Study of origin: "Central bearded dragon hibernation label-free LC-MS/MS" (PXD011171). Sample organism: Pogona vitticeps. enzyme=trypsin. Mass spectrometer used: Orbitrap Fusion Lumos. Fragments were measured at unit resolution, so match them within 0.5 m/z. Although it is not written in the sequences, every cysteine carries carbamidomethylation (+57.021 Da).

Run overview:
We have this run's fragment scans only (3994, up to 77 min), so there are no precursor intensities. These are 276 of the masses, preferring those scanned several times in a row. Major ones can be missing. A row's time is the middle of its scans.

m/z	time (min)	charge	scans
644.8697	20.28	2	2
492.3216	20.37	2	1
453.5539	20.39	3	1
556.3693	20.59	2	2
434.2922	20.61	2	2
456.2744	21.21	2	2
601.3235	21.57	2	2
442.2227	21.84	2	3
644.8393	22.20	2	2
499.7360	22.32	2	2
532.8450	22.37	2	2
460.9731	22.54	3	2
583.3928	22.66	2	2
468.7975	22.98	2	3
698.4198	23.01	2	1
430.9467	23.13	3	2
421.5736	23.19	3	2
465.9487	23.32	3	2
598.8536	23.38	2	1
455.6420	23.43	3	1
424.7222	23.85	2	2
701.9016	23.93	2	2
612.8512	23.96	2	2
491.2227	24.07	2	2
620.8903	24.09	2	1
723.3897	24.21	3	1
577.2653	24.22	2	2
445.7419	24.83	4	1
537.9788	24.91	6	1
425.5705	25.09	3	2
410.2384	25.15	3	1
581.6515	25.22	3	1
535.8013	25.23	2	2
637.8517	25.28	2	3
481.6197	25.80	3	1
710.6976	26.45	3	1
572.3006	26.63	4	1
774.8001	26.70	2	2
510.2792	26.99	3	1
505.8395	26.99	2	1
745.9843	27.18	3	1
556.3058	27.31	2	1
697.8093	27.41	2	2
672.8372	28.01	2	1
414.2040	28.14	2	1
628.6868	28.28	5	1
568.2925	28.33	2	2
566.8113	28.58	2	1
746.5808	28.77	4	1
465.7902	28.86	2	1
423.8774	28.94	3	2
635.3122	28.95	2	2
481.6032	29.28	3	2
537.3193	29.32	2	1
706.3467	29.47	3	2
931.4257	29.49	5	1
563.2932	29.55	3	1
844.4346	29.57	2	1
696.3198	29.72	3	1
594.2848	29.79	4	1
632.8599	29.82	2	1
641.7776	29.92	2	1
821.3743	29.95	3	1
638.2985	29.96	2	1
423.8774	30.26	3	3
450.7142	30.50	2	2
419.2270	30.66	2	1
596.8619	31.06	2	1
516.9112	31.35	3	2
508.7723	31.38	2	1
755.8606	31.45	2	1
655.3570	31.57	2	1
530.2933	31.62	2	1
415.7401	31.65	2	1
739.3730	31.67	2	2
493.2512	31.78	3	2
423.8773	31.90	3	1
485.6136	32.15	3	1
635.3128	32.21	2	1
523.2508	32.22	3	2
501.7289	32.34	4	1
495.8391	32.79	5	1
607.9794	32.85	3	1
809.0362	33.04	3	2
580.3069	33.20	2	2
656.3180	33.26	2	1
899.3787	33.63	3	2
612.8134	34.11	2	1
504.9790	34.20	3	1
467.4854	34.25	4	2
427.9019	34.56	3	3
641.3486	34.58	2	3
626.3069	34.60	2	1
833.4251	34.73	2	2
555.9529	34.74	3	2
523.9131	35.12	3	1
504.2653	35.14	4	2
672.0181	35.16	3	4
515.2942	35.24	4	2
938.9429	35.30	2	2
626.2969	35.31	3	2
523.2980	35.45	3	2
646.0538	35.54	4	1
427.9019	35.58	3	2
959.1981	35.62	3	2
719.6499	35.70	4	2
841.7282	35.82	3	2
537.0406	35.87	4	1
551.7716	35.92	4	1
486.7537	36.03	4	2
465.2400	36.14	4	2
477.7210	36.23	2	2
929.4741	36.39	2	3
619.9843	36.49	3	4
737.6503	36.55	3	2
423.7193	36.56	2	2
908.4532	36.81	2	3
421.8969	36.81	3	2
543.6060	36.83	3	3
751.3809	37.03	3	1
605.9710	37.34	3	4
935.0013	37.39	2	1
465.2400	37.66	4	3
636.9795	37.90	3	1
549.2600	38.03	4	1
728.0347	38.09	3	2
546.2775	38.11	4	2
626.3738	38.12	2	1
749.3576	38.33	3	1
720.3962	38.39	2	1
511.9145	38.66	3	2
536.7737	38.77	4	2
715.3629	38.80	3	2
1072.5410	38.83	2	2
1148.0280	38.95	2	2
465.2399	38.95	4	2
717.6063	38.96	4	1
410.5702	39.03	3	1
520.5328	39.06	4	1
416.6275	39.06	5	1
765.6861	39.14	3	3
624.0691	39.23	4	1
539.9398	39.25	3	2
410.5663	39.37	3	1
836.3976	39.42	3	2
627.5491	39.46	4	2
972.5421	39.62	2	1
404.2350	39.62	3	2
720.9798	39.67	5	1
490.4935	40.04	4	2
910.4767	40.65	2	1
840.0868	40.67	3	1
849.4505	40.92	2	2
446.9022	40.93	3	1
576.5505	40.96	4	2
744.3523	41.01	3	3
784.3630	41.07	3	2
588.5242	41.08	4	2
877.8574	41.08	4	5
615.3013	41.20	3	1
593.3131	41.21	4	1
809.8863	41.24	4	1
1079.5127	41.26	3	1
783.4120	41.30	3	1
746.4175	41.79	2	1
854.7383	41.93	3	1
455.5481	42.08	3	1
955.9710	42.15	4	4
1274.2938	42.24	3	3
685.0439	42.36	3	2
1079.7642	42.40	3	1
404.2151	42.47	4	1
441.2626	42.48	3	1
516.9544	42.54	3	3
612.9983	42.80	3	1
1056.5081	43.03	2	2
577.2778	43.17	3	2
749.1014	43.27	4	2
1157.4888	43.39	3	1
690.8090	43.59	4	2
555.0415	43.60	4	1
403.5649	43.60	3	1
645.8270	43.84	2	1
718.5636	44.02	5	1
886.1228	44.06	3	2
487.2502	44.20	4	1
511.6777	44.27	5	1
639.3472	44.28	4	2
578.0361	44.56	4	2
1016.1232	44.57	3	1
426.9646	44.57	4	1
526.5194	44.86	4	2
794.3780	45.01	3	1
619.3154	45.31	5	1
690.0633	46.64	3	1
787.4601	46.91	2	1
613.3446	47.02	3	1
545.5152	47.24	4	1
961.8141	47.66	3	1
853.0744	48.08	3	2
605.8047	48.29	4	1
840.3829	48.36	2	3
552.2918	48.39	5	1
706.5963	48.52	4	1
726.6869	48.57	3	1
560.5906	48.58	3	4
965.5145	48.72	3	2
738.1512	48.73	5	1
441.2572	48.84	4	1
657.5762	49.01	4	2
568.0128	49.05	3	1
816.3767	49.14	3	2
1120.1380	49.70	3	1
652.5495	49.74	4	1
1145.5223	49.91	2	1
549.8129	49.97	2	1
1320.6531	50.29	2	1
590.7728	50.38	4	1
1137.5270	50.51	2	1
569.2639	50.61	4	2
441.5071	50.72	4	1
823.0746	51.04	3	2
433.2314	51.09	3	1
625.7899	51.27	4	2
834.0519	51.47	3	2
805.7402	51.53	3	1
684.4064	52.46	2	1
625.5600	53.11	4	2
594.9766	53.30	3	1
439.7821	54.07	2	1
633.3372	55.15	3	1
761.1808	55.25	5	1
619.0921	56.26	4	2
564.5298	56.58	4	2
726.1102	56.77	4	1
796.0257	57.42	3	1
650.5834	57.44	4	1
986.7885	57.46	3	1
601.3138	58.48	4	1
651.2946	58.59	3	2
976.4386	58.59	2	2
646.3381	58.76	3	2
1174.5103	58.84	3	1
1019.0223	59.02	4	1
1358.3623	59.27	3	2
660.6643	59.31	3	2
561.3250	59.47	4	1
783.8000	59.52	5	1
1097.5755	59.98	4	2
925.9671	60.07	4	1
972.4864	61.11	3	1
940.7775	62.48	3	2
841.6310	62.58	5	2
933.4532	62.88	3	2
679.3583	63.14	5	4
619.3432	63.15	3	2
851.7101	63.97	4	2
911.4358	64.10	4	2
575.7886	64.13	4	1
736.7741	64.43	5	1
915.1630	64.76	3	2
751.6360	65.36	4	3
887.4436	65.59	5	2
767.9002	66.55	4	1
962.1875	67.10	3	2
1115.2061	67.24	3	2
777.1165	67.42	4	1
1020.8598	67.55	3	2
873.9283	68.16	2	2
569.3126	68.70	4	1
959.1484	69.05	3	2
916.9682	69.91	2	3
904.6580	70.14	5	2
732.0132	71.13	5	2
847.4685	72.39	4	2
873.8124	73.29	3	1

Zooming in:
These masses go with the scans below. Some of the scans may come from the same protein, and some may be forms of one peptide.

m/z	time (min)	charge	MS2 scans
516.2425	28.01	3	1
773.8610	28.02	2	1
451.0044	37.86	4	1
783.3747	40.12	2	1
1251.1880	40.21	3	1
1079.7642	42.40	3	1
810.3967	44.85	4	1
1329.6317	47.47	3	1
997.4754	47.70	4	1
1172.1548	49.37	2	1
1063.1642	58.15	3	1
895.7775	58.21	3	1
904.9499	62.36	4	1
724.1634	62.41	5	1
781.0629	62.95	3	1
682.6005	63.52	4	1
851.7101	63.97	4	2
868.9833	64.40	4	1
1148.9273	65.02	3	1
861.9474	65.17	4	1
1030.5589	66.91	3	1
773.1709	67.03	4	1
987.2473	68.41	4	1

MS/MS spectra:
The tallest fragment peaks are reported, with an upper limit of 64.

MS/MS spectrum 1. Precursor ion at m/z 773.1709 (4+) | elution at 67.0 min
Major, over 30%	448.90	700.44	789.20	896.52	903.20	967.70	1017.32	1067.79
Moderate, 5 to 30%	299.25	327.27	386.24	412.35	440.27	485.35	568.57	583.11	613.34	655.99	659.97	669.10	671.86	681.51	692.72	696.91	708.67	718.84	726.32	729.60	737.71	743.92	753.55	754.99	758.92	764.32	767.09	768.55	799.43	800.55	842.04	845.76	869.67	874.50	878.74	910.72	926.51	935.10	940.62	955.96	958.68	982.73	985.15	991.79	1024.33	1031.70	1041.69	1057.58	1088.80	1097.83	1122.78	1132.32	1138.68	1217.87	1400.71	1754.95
Explained peaks: 299.25 a4, 327.27 b4, 386.24 y3, 412.35 a5, 440.27 b5, 448.90 y8++, 485.35 y4, 613.34 y5, 696.91 y12++, 700.44 y6, 753.55 y13++, 789.20 y14++, 799.43 y7, 800.55 y7 iso1, 845.76 y15++, 896.52 y8, 903.20 y16++, 958.68 y17-H2O++, 967.70 y17++, 1017.32 y18++, 1057.58 b11, 1067.79 y19++, 1088.80 b21-H2O++, 1097.83 b21++, 1132.32 y20++, 1138.68 b12-H2O, 1217.87 y22++, 1400.71 b14
Rank 1: GVGIISEGNETVEDIALRLNIPVSQVNPR, probability 99%
Source protein: Sodium/potassium-transporting ATPase subunit alpha (ATP1A1, A0ABM5FQV5)

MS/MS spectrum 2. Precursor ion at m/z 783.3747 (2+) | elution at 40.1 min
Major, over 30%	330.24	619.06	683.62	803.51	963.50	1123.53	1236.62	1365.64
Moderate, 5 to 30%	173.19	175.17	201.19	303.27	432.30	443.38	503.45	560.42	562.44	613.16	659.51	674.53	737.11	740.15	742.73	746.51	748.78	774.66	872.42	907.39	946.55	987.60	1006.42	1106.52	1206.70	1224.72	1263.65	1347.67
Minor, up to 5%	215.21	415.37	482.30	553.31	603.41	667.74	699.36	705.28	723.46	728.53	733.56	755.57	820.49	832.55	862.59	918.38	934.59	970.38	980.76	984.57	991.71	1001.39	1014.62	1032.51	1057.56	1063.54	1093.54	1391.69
Explained peaks: 173.19 a2, 175.17 y1, 201.19 b2, 303.27 y2, 330.24 b3, 415.37 a4, 432.30 y3, 443.38 b4, 482.30 y8++, 560.42 y4, 562.44 y9++, 603.41 b5, 619.06 y10++, 659.51 y5, 674.53 y11-H2O++, 683.62 y11++, 728.53 y6-H2O, 740.15 y12++, 746.51 y6, 774.66 p-H2O++, 803.51 y7, 820.49 b7, 907.39 b8, 946.55 y8-NH3, 963.50 y8, 1006.42 b9, 1106.52 y9-NH3, 1123.53 y9, 1236.62 y10, 1263.65 b11, 1347.67 y11-H2O, 1365.64 y11, 1391.69 b12
Rank 1: SIELCCGSVKEQR, probability 99%
Source protein: Sodium/potassium-transporting ATPase subunit alpha (ATP1A1, A0ABM5FQV5)

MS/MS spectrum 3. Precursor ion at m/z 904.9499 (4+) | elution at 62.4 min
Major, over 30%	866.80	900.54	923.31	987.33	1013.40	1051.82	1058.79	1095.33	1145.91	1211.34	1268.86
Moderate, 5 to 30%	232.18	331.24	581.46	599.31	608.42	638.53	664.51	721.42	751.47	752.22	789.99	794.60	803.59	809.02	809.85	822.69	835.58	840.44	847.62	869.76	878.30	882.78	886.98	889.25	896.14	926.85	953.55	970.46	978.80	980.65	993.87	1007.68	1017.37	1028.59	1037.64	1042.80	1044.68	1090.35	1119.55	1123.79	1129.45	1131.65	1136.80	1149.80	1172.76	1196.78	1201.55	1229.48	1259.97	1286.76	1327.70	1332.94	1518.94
Explained peaks: 232.18 b2, 331.24 b3, 581.46 b5, 638.53 b6 or y10++, 664.51 b12++, 751.47 y12++, 809.02 y13++, 835.58 y7, 840.44 b8, 866.80 y14++, 886.98 b16++, 889.25 y22+++, 900.54 p-H2O++++, 923.31 y15++, 926.85 y23+++, 953.55 b9, 987.33 y16++, 1042.80 b27+++ or y17-H2O++, 1051.82 y17++, 1058.79 b19++ or y27+++, 1095.33 y18++, 1119.55 y9, 1129.45 y29+++, 1136.80 y19-H2O++, 1145.91 y19++, 1196.78 b11, 1211.34 y20++, 1268.86 y21++, 1327.70 b12, 1332.94 y22++, 1518.94 y26++
Rank 1: ACVIHGSDLKDMTSEQLDDILRFHTEIVFAR, probability 99%
Source protein: Sodium/potassium-transporting ATPase subunit alpha (ATP1A1, A0ABM5FQV5)

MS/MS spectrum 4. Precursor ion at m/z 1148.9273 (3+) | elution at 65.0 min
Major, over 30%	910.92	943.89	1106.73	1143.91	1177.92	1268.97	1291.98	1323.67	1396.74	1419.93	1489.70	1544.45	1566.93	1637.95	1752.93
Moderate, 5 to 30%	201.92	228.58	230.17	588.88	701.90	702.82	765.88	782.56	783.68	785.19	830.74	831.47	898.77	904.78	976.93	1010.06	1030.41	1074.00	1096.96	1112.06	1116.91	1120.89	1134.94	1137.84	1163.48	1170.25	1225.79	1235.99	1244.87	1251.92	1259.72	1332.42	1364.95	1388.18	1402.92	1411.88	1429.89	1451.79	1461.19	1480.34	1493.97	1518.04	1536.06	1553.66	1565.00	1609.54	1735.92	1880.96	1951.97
Explained peaks: 782.56 b7, 830.74 y8, 904.78 b16++, 910.92 b8, 943.89 y9, 976.93 y18++, 1074.00 y29+++, 1106.73 y10, 1120.89 b10, 1134.94 b20++, 1163.48 y21++, 1170.25 b21++, 1177.92 y11, 1235.99 b11, 1251.92 b22++, 1291.98 y12, 1332.42 y24++, 1364.95 b12, 1396.74 y25++, 1402.92 y13-NH3, 1419.93 y13, 1461.19 y26++, 1480.34 y27-H2O++, 1489.70 y27++, 1493.97 b13, 1544.45 y28-H2O++, 1553.66 y28++, 1565.00 b14, 1566.93 y14, 1637.95 y15, 1752.93 y16, 1880.96 y17, 1951.97 y18
Rank 1: ILIQGKEQPLDEEAKDAFQNAYLELGGLGER, probability 99%
Source protein: Sodium/potassium-transporting ATPase subunit alpha (ATP1A1, A0ABM5FQV5)

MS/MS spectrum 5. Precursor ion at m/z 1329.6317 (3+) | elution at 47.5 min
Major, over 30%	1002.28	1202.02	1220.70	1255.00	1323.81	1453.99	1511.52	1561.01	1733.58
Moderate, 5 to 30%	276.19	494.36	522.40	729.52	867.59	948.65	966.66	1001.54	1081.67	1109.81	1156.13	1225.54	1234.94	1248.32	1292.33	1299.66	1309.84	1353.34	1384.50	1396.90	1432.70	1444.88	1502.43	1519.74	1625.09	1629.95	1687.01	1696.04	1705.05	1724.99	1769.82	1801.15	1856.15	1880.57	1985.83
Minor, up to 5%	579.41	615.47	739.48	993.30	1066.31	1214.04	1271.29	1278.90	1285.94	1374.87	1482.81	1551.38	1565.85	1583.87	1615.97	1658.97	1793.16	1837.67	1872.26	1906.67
Explained peaks: 276.19 y2, 494.36 a5, 522.40 b5, 579.41 b6, 615.47 y5, 729.52 y6, 739.48 b7, 867.59 b8, 948.65 b9-H2O, 966.66 b9, 1001.54 y17++, 1066.31 y18++, 1081.67 b10, 1109.81 y19++, 1156.13 y31+++, 1202.02 y32+++, 1220.70 y10, 1225.54 y33+++ or b23-H2O++, 1234.94 b23++, 1292.33 y35+++, 1309.84 y23++, 1323.81 p-H2O+++, 1353.34 y24++, 1384.50 b26++, 1396.90 y25++, 1432.70 y12, 1444.88 y26-H2O++, 1453.99 y26++, 1482.81 b14, 1502.43 y27-H2O++, 1511.52 y27++, 1519.74 y13, 1561.01 y28++, 1583.87 b15, 1615.97 y29-H2O++, 1625.09 y29++, 1629.95 b30++, 1658.97 y14-NH3, 1687.01 b31++, 1696.04 y30-H2O++, 1705.05 y30++, 1733.58 y31++, 1769.82 b17, 1837.67 y33++, 1856.15 b34++, 1985.83 b19
Rank 1: IISAHGCKVDNSSLTGESEPQTRSPDFTNENPLETR, probability 99%
Source protein: Sodium/potassium-transporting ATPase subunit alpha (ATP1A1, A0ABM5FQV5)

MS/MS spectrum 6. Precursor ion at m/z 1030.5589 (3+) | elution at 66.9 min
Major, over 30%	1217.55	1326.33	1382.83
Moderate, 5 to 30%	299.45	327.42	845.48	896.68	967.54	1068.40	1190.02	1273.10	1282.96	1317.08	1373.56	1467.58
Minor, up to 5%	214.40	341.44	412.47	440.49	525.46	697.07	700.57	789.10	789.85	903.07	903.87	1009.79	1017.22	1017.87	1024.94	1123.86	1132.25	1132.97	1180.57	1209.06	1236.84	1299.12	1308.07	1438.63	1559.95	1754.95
Same neutral mass as scan 1, at another charge and at about the same time. The peaks in common include that scan's y6, y8, y15++, y16++, y17++, y18++, y20++ and y22++.
Explained peaks: 214.40 b3, 299.45 a4, 327.42 b4, 412.47 a5, 440.49 b5, 700.57 y6, 845.48 y15++, 896.68 y8, 903.07 y16++, 967.54 y17++, 1009.79 y9, 1017.22 y18++, 1123.86 y10, 1132.25 y20++, 1209.06 y22-H2O++, 1217.55 y22++, 1317.08 y24-H2O++, 1373.56 y25-H2O++, 1467.58 y27++
Rank 1: GVGIISEGNETVEDIALRLNIPVSQVNPR, probability 99%
Source protein: Sodium/potassium-transporting ATPase subunit alpha (ATP1A1, A0ABM5FQV5)

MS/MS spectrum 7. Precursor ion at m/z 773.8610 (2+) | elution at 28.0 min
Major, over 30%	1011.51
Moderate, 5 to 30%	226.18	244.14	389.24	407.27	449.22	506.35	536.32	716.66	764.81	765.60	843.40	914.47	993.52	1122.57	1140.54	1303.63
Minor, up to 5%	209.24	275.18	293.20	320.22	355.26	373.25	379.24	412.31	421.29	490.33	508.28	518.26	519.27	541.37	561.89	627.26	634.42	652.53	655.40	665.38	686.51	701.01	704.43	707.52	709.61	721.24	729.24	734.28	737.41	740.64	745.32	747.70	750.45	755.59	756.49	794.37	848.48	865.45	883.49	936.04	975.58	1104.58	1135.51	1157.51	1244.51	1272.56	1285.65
Explained peaks: 226.18 b2-H2O, 244.14 b2, 275.18 y3, 389.24 b3-H2O, 407.27 b3, 412.31 y4, 506.35 y10++, 508.28 a4, 518.26 b4-H2O, 536.32 b4, 561.89 y11-H2O++, 652.53 y12++, 655.40 y6, 701.01 b13++, 716.66 y13++, 756.49 y7, 764.81 p-H2O++, 765.60 p-NH3++, 843.40 y8, 914.47 y9, 993.52 y10-H2O, 1011.51 y10, 1122.57 y11-H2O, 1140.54 y11, 1272.56 b11, 1285.65 y12-H2O, 1303.63 y12
Rank 1: DKYEPASTNEHGAK, probability 99%
Source protein: Sodium/potassium-transporting ATPase subunit alpha (ATP1A1, A0ABM5FQV5)

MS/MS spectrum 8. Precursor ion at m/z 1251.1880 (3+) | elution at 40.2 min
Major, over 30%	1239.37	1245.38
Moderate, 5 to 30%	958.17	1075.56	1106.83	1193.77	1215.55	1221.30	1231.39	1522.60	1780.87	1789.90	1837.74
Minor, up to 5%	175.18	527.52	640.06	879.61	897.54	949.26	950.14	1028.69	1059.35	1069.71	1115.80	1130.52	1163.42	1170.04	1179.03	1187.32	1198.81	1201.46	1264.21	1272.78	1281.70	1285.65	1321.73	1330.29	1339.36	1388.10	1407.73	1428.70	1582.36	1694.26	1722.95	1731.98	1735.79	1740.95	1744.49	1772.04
Explained peaks: 175.18 y1, 958.17 y15++, 1075.56 b9, 1115.80 y18++, 1201.46 y20++, 1245.38 p-H2O+++, 1272.78 y21-H2O++, 1281.70 y21++, 1330.29 y22-H2O++, 1339.36 y22++, 1522.60 b13, 1837.74 b16
Rank 1: SRLVCNTEDDCGDLSDEAECENERPPPCRDR, probability 90%
Source protein: Complement component C9 (C9, A0ABM5FU52)

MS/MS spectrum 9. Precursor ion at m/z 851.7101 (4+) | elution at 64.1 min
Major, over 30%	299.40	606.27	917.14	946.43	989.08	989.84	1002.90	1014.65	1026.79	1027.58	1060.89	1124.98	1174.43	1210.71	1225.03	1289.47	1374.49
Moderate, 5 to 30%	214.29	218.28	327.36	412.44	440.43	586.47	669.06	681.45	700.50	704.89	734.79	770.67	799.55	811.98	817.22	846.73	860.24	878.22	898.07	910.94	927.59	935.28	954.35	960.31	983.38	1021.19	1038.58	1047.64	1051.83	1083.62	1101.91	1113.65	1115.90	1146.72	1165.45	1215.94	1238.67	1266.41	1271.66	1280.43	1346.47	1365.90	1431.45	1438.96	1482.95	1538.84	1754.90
Compared with scan 6, this peptide measures about 314.16 Da heavier. Recurring here: scan 6's b3, b4 and b5. Shifted by that mass, divided by the ion's charge: that scan's y6 to 1014.65 (y9 here), y8 to 1210.71 (y11 here), y15++ to 1002.90 (y18++ here), y17++ to 1124.98 (y20++ here), y18++ to 1174.43 (y21++ here).
Explained peaks: 214.29 b3, 218.28 y2, 327.36 b4, 412.44 a5, 440.43 b5, 586.47 y5, 606.27 y11++, 669.06 y18+++, 700.50 y6, 799.55 y7, 817.22 y22+++, 860.24 y23+++, 898.07 y24+++, 910.94 y16++, 917.14 y25+++, 927.59 y8, 946.43 y17++, 960.31 y26+++, 989.08 y27+++, 1002.90 y18++, 1014.65 y9, 1026.79 y28+++, 1083.62 y30+++, 1113.65 y10, 1115.90 y20-H2O++, 1124.98 y20++, 1165.45 y21-H2O++, 1174.43 y21++, 1210.71 y11, 1215.94 y22-H2O++, 1225.03 y22++, 1280.43 y23-H2O++, 1289.47 y23++, 1346.47 y24++, 1365.90 y25-H2O++, 1374.49 y25++, 1482.95 y27++
Rank 1: GVGIISEGNETVEDIALRLNIPVSQVNPRDAK, probability 99%
Source protein: Sodium/potassium-transporting ATPase subunit alpha (ATP1A1, A0ABM5FQV5)

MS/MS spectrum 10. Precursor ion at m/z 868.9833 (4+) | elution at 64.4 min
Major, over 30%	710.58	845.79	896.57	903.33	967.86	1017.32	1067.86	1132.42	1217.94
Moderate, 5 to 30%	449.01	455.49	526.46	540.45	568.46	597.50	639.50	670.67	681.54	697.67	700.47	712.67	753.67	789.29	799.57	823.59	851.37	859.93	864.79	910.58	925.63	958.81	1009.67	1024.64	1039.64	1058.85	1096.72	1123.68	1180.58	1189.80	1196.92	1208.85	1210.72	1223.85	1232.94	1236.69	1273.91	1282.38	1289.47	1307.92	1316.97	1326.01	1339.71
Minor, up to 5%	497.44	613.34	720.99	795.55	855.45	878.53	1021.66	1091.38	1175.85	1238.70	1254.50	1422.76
Against scan 6, the neutral mass is about 383.25 Da heavier. Shared peaks include that scan's y9, y10, y15++, y16++, y17++, y18++, y20++ and y22++. Moved by the same mass: that scan's b3 to 597.50 (b7 here), b4 to 710.58 (b8 here), b5 to 823.59 (b9 here).
Explained peaks: 449.01 y8++, 540.45 b6, 597.50 b7, 613.34 y5, 670.67 b14++, 700.47 y6, 710.58 b8, 720.99 b15++, 753.67 y13++, 789.29 y14++, 799.57 y7, 823.59 b9, 845.79 y15++, 859.93 b25+++, 878.53 y8-H2O, 896.57 y8, 903.33 y16++, 910.58 b10, 958.81 y17-H2O++, 967.86 y17++, 1009.67 y9, 1017.32 y18++, 1021.66 b11-H2O, 1039.64 b11, 1058.85 y19-H2O++, 1067.86 y19++, 1096.72 b12, 1123.68 y10, 1132.42 y20++, 1175.85 b23++, 1208.85 y22-H2O++, 1210.72 b13, 1217.94 y22++, 1223.85 b24-H2O++, 1232.94 b24++, 1236.69 y11, 1282.38 y23++, 1289.47 b25++, 1316.97 y24-H2O++, 1326.01 y24++, 1339.71 b14
Rank 1: AIAKGVGIISEGNETVEDIALRLNIPVSQVNPR, probability 99%
Source protein: Sodium/potassium-transporting ATPase subunit alpha (ATP1A1, A0ABM5FQV5)

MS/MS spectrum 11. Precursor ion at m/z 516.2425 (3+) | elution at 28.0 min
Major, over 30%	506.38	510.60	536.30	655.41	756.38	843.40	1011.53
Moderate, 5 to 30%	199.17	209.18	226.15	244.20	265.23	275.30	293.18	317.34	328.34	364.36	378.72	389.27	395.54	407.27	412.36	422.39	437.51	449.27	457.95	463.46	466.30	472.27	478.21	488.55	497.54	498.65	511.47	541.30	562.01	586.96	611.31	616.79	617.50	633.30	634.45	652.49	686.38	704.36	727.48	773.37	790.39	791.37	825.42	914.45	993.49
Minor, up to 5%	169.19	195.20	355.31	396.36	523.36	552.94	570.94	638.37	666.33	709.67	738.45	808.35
The same neutral mass as scan 7, at another charge and at about the same time. Shared peaks include scan 7's y4, y6, y7, y8, y9, y10, y10++ and y12++.
Explained peaks: 226.15 b2-H2O, 244.20 b2, 275.30 y3, 317.34 b5++, 328.34 y6++, 378.72 y7++, 389.27 b3-H2O, 407.27 b3, 412.36 y4, 422.39 y8++, 457.95 y9++, 478.21 y13+++, 506.38 y10++, 510.60 p-H2O+++, 523.36 y5-H2O, 536.30 b4, 541.30 y5, 562.01 y11-H2O++, 570.94 y11++, 633.30 b5, 638.37 y6-NH3, 652.49 y12++, 655.41 y6, 686.38 b6-H2O, 704.36 b6, 756.38 y7, 773.37 b7-H2O, 791.37 b7, 825.42 y8-H2O, 843.40 y8, 914.45 y9, 993.49 y10-H2O, 1011.53 y10
Rank 1: DKYEPASTNEHGAK, probability 99%
Source protein: Sodium/potassium-transporting ATPase subunit alpha (ATP1A1, A0ABM5FQV5)

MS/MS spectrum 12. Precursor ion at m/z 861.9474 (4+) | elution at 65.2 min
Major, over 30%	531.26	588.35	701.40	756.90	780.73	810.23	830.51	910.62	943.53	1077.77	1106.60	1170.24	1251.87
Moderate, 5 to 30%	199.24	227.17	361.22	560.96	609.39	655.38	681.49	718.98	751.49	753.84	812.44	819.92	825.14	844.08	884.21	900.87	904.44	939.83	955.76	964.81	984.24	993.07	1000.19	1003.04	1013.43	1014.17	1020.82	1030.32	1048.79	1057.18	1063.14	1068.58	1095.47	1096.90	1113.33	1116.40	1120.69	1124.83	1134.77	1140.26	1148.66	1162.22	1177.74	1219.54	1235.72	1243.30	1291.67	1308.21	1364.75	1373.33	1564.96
The same neutral mass as scan 4, in a different charge state and at about the same time. The peaks in common include scan 4's b20++, b21++, b22++, y8, y9, y10, y11 and y12.
Explained peaks: 199.24 a2, 227.17 b2, 361.22 y3, 531.26 y5, 560.96 b10++, 588.35 y6, 701.40 y7, 718.98 b19+++, 756.90 b20+++, 780.73 b21+++, 812.44 y8-H2O, 830.51 y8, 904.44 b16++, 910.62 b8, 943.53 y9, 1013.43 b18++, 1068.58 b19-H2O++, 1077.77 b19++, 1106.60 y10, 1120.69 b10, 1134.77 b20++, 1170.24 b21++, 1177.74 y11, 1219.54 y22++, 1235.72 b11, 1251.87 b22++, 1291.67 y12, 1308.21 b23++, 1364.75 b12, 1564.96 b14
Rank 1: ILIQGKEQPLDEEAKDAFQNAYLELGGLGER, probability 99%
Source protein: Sodium/potassium-transporting ATPase subunit alpha (ATP1A1, A0ABM5FQV5)

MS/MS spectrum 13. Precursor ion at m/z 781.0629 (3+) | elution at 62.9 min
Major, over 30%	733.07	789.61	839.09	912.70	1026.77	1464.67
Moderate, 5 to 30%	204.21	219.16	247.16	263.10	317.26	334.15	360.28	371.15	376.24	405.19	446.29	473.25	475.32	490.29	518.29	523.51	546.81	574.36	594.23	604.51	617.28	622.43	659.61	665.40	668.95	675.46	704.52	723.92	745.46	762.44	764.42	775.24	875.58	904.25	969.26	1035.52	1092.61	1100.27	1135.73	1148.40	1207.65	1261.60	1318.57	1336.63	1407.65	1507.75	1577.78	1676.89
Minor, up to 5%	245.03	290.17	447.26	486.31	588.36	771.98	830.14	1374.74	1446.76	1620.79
Explained peaks: 204.21 y2, 290.17 b3, 317.26 y3, 405.19 b4, 446.29 y4, 490.29 a5, 518.29 b5, 546.81 y10++, 574.36 y5, 604.51 y11++, 665.40 b6, 668.95 y12++, 675.46 y6, 704.52 y13++, 723.92 y14-H2O++, 733.07 y14++, 745.46 y7-NH3, 762.44 y7, 764.42 b7, 775.24 p-H2O+++, 789.61 y15++, 830.14 y16-H2O++, 839.09 y16++, 875.58 y8, 912.70 y17++, 969.26 y18++, 1026.77 y19++, 1035.52 y9, 1092.61 y10, 1100.27 y20++, 1135.73 y21++, 1207.65 y11, 1318.57 y12-H2O, 1336.63 y12, 1407.65 y13, 1446.76 y14-H2O, 1464.67 y14, 1577.78 y15, 1676.89 y16
Rank 1: AAFDIFVLGAEDGCISTKELGK, probability 99%
Source protein: Calglandulin (TNNC1, A0A6J0U255)

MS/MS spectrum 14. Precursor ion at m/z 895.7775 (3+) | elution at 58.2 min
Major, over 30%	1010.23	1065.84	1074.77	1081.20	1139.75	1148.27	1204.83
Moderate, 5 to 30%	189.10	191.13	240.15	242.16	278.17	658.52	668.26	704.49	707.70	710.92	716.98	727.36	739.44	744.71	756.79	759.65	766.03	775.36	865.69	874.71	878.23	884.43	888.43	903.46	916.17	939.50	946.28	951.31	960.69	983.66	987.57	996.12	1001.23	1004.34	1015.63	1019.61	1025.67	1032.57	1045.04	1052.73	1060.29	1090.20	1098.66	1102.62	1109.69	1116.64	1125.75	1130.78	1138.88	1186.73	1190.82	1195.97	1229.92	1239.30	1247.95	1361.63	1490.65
Explained peaks: none made
Rank 1: unknown

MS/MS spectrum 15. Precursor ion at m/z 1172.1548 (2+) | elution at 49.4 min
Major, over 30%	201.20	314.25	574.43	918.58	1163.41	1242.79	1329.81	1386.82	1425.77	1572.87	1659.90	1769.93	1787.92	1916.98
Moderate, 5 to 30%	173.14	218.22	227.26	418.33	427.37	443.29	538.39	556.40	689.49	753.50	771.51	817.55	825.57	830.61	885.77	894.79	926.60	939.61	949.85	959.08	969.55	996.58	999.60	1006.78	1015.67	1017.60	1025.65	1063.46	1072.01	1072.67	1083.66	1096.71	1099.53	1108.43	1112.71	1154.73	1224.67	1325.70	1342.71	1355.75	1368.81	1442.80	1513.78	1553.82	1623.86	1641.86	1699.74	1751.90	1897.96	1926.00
Explained peaks: 173.14 a2, 201.20 b2, 218.22 y2, 314.25 b3, 418.33 y4, 427.37 b4, 538.39 b5-H2O, 556.40 b5, 574.43 y6, 689.49 y7, 753.50 b7-H2O, 771.51 b7, 817.55 y8, 830.61 y16++, 885.77 b16++ or y17-H2O++, 894.79 y17++, 918.58 y9, 939.61 b8-H2O, 959.08 y18++, 996.58 b9-H2O, 999.60 y10-H2O, 1006.78 y19-H2O++, 1015.67 y19++, 1017.60 y10, 1083.66 b10-H2O, 1112.71 y21-H2O++, 1163.41 p-H2O++, 1242.79 y12, 1329.81 y13, 1368.81 y14-H2O, 1386.82 y14, 1425.77 b13, 1572.87 y15, 1641.86 y16-H2O, 1659.90 y16, 1751.90 b16-H2O, 1769.93 b16, 1787.92 y17, 1916.98 y18, 1926.00 b18
Rank 1: TVIIEQSWGSPKVTKDGVTVAK, probability 99%
Source protein: 60 kDa heat shock protein, mitochondrial (HSPD1, A0ABM5EQQ7)

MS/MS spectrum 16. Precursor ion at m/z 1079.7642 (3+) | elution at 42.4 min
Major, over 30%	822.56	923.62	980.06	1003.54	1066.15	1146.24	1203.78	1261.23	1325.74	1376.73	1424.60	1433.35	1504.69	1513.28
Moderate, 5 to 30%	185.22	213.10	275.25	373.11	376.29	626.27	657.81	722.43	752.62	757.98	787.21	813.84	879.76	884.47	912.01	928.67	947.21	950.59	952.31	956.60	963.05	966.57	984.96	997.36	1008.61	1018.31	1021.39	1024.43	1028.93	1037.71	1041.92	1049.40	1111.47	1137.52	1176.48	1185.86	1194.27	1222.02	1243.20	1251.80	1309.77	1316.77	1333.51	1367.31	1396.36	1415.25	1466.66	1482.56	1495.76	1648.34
Explained peaks: 185.22 a2, 213.10 b2, 373.11 b3, 626.27 y5, 657.81 y10++, 722.43 y11++, 757.98 y12++, 822.56 y13++, 879.76 y14++, 923.62 y15++, 947.21 b8, 980.06 y16++, 1008.61 y8-NH3, 1028.93 y17-NH3++ or y17-H2O++, 1037.71 y17++, 1066.15 y18++, 1137.52 y9-NH3 or y19-NH3++, 1146.24 y19++, 1203.78 y20++, 1261.23 y21++, 1316.77 y22-H2O++, 1325.74 y22++, 1367.31 y23-H2O++, 1433.35 y24++, 1513.28 y25++
Rank 1: LVCNTEDDCGDLSDEAECENERPPPCR, probability 99%
Source protein: Complement component C9 (C9, A0ABM5FU52)

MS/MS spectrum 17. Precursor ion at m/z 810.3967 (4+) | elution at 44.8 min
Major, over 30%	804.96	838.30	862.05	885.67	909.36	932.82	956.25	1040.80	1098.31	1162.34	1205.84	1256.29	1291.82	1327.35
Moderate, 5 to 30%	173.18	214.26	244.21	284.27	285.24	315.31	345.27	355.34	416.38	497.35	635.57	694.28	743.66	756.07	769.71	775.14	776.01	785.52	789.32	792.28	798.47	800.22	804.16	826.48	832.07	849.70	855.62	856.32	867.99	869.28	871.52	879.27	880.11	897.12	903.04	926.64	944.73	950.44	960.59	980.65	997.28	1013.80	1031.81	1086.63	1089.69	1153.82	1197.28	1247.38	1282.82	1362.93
Explained peaks: 173.18 a2, 284.27 b3-H2O, 345.27 a4, 355.34 b4-H2O, 416.38 a5, 497.35 b6-H2O, 635.57 y11++, 694.28 y18+++, 743.66 y13++ or b16-H2O++, 775.14 y20+++, 800.22 y14++, 804.16 y21+++, 871.52 y8, 932.82 y16++ or y26+++, 956.25 y27+++, 997.28 y17++, 1013.80 y29+++, 1040.80 y18++, 1098.31 y19++, 1162.34 y20++, 1205.84 y21++, 1256.29 y22++, 1282.82 y23-H2O++, 1291.82 y23++, 1327.35 y24++, 1362.93 y25++
Rank 1: VTTAAAAAATSQDSEQHLSELREPAQGTNQR, probability 99%
Source protein: COP9 signalosome complex subunit 7a (COPS7A, A0ABM5FR54)

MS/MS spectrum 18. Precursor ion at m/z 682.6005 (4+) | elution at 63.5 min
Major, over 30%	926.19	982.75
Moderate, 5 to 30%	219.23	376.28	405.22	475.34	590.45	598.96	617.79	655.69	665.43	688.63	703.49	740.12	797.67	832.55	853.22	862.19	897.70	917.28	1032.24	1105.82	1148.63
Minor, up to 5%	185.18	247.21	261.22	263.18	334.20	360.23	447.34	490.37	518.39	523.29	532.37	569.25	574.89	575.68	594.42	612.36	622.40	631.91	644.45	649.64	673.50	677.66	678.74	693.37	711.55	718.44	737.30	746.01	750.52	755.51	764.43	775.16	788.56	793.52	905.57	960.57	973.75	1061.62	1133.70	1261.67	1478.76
Against scan 13, this peptide measures about 386.21 Da heavier. Recurring here: scan 13's b5, b6 and b7. Shifted by that mass: that scan's y2 to 590.45 (y5 here), y3 to 703.49 (y6 here), y4 to 832.55 (y7 here), y5 to 960.57 (y8 here), y6 to 1061.62 (y9 here).
Explained peaks: 405.22 y3 or b4, 518.39 b5, 590.45 y5, 617.79 y17+++, 655.69 y18+++, 665.43 b6, 703.49 y6, 711.55 y12++, 740.12 y13++, 764.43 b7, 797.67 y14++, 832.55 y7, 862.19 y15++, 897.70 y16++, 917.28 y17-H2O++, 926.19 y17++, 960.57 y8, 982.75 y18++, 1032.24 y19++, 1061.62 y9, 1105.82 y20++, 1148.63 y10, 1261.67 y11, 1478.76 y13
Rank 1: AAFDIFVLGAEDGCISTKELGKVMR, probability 99%
Source protein: Calglandulin (TNNC1, A0A6J0U255)

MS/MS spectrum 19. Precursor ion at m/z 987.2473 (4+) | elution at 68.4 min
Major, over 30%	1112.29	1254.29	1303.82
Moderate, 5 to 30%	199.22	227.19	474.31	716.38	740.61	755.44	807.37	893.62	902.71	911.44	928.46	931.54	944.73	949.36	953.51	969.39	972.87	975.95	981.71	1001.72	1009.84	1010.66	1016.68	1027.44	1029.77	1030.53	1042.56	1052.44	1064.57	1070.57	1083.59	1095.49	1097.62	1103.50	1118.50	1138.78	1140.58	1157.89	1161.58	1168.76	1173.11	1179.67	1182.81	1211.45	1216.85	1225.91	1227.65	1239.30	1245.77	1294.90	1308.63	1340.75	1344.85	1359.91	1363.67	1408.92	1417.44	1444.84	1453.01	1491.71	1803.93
Explained peaks: 199.22 a2, 227.19 b2, 474.31 y4, 716.38 y6, 755.44 b7, 902.71 y15++, 911.44 b9-H2O, 981.71 y17++, 1030.53 y8, 1042.56 b10, 1083.59 y19++, 1112.29 y20++, 1161.58 y9, 1168.76 y21++, 1225.91 y22++, 1227.65 b12, 1254.29 y23++, 1303.82 y24++, 1340.75 b13, 1363.67 y11, 1417.44 y26++, 1453.01 y27++, 1491.71 y12, 1803.93 y15
Rank 1: ILANDLDSSLANLVGNLGFGGTPSKKSDMQWNQPTEK, probability 99%
Source protein: Phosphatidylinositol-binding clathrin assembly protein-like isoform X1 (LOC110074281, A0ABM5EWE8)

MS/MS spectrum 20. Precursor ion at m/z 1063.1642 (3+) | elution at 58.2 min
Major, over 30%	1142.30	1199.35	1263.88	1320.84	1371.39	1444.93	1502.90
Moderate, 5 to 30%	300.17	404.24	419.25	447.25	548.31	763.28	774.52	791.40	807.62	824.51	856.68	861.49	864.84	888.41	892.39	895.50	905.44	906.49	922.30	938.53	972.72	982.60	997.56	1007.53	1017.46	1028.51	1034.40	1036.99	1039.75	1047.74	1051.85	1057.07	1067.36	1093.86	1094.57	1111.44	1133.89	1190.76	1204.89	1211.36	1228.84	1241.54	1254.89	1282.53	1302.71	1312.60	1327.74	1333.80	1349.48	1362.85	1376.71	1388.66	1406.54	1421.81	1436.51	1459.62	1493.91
Explained peaks: 300.17 b3, 404.24 y4, 419.25 a4, 447.25 b4, 548.31 b5, 791.40 b7, 888.41 b8-NH3 or y8-H2O, 905.44 b8, 922.30 y16++, 972.72 y17++, 1007.53 y9, 1034.40 y27+++, 1036.99 y18++, 1047.74 b18++, 1093.86 y19++, 1094.57 y10, 1142.30 y20++, 1199.35 y21++, 1241.54 y11, 1254.89 y22-H2O++, 1263.88 y22++, 1320.84 y23++, 1371.39 y24++, 1388.66 y12, 1444.93 y25++, 1459.62 y13
Rank 1: SPDFTNENPLETRNIAFFSTNCVEGTAR, probability 99%
Source protein: Sodium/potassium-transporting ATPase subunit alpha (ATP1A1, A0ABM5FQV5)

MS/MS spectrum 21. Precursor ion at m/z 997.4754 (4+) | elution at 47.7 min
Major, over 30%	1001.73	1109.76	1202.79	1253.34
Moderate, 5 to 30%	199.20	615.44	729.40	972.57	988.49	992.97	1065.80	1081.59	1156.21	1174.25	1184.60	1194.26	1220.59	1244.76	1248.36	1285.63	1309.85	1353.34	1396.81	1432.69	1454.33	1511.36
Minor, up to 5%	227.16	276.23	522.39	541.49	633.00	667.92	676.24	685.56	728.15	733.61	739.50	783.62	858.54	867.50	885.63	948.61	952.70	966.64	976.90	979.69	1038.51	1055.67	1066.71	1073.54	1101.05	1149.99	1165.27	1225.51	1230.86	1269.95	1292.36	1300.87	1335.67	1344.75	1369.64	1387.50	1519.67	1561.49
Same neutral mass as scan 5, at another charge and at about the same time. Recurring here: that scan's y12, y13, y17++, y19++, y23++, y24++, y25++ and y27++.
Explained peaks: 199.20 a2, 227.16 b2, 276.23 y2, 522.39 b5, 615.44 y5, 729.40 y6, 739.50 b7, 858.54 y7, 867.50 b8, 885.63 b17++, 948.61 b9-H2O, 966.64 b9, 972.57 y8, 1001.73 y17++, 1065.80 y18++, 1073.54 y9, 1081.59 b10, 1109.76 y19++, 1174.25 y20++, 1202.79 y21++, 1220.59 y10, 1244.76 y22-NH3++, 1253.34 y22++, 1309.85 y23++, 1335.67 y11, 1353.34 y24++, 1369.64 b13, 1396.81 y25++, 1432.69 y12, 1511.36 y27++, 1519.67 y13
Rank 1: IISAHGCKVDNSSLTGESEPQTRSPDFTNENPLETR, probability 99%
Source protein: Sodium/potassium-transporting ATPase subunit alpha (ATP1A1, A0ABM5FQV5)

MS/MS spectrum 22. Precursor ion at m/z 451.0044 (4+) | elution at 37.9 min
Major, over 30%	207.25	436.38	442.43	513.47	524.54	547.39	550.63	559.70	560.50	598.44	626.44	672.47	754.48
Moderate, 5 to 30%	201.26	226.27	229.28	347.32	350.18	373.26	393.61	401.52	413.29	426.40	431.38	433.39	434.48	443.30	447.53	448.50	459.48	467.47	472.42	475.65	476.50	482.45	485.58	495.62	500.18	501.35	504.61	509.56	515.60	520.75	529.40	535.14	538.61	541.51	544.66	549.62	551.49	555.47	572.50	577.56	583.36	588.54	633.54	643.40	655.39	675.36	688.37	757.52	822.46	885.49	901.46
Explained peaks: none made
Rank 1: unassigned

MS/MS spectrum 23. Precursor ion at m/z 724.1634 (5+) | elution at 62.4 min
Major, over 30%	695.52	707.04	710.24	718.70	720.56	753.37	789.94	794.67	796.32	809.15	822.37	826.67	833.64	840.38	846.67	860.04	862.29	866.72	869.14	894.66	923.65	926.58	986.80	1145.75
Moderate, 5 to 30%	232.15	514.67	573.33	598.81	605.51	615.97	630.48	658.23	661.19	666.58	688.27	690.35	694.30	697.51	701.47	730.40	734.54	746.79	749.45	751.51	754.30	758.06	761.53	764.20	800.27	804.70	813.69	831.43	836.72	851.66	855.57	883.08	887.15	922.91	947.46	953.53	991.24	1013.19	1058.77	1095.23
Same neutral mass as scan 3, at another charge and at about the same time. Recurring here: that scan's b16++, y12++, y13++, y14++, y15++, y18++, y19++ and y23+++.
Explained peaks: 232.15 b2, 598.81 b11++, 605.51 y5, 615.97 y15+++, 720.56 p-H2O^5, 734.54 y6, 751.51 y12++, 764.20 y19+++, 809.15 y13++, 833.64 b22+++, 840.38 b8, 866.72 y14++, 887.15 b16++, 922.91 y15++, 926.58 y23+++, 953.53 b9, 986.80 y16++, 1058.77 b19++ or y27+++, 1095.23 y18++, 1145.75 y19++
Rank 1: ACVIHGSDLKDMTSEQLDDILRFHTEIVFAR, probability 99%
Source protein: Sodium/potassium-transporting ATPase subunit alpha (ATP1A1, A0ABM5FQV5)

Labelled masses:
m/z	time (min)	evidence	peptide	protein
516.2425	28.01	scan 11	DKYEPASTNEHGAK	ATP1A1
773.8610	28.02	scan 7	DKYEPASTNEHGAK	ATP1A1
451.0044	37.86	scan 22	unknown	-
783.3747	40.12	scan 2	SIELCCGSVKEQR	ATP1A1
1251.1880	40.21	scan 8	SRLVCNTEDDCGDLSDEAECENERPPPCRDR	Complement component C9 (A0ABM5FU52)
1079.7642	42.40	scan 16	LVCNTEDDCGDLSDEAECENERPPPCR	Complement component C9 (A0ABM5FU52)
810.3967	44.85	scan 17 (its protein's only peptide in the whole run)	VTTAAAAAATSQDSEQHLSELREPAQGTNQR	COPS7A (rests on one peptide)
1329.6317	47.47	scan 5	IISAHGCKVDNSSLTGESEPQTRSPDFTNENPLETR	ATP1A1
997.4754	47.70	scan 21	IISAHGCKVDNSSLTGESEPQTRSPDFTNENPLETR	ATP1A1
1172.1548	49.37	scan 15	TVIIEQSWGSPKVTKDGVTVAK	HSPD1
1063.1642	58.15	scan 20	SPDFTNENPLETRNIAFFSTNCVEGTAR	ATP1A1
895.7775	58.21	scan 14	unknown	-
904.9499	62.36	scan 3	ACVIHGSDLKDMTSEQLDDILRFHTEIVFAR	ATP1A1
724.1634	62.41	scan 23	ACVIHGSDLKDMTSEQLDDILRFHTEIVFAR	ATP1A1
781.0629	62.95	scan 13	AAFDIFVLGAEDGCISTKELGK	TNNC1
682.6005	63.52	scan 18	AAFDIFVLGAEDGCISTKELGKVMR	TNNC1
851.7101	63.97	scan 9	GVGIISEGNETVEDIALRLNIPVSQVNPRDAK	ATP1A1
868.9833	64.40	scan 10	AIAKGVGIISEGNETVEDIALRLNIPVSQVNPR	ATP1A1
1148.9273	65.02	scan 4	ILIQGKEQPLDEEAKDAFQNAYLELGGLGER	ATP1A1
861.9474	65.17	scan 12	ILIQGKEQPLDEEAKDAFQNAYLELGGLGER	ATP1A1
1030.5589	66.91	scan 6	GVGIISEGNETVEDIALRLNIPVSQVNPR	ATP1A1
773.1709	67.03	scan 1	GVGIISEGNETVEDIALRLNIPVSQVNPR	ATP1A1
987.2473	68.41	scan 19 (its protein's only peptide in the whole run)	ILANDLDSSLANLVGNLGFGGTPSKKSDMQWNQPTEK	Phosphatidylinositol-binding clathrin assembly protein-like isoform X1 (A0ABM5EWE8) (rests on one peptide)

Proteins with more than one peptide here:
- Scans 1, 2, 3, 4, 5, 6, 7, 9, 10, 11, 12, 20, 21 and 23: 9 peptides of Sodium/potassium-transporting ATPase subunit alpha (ATP1A1, A0ABM5FQV5). These scans cover residues 8-21, 204-254, 458-470, 520-550 and 625-691 of its 1022 residues.
- Scans 8 and 16: 2 peptides of Complement component C9 (C9, A0ABM5FU52). These scans cover residues 132-162 of its 620 residues.
- Scans 13 and 18: 2 peptides of Calglandulin (TNNC1, A0A6J0U255). These scans cover residues 22-46 of its 161 residues.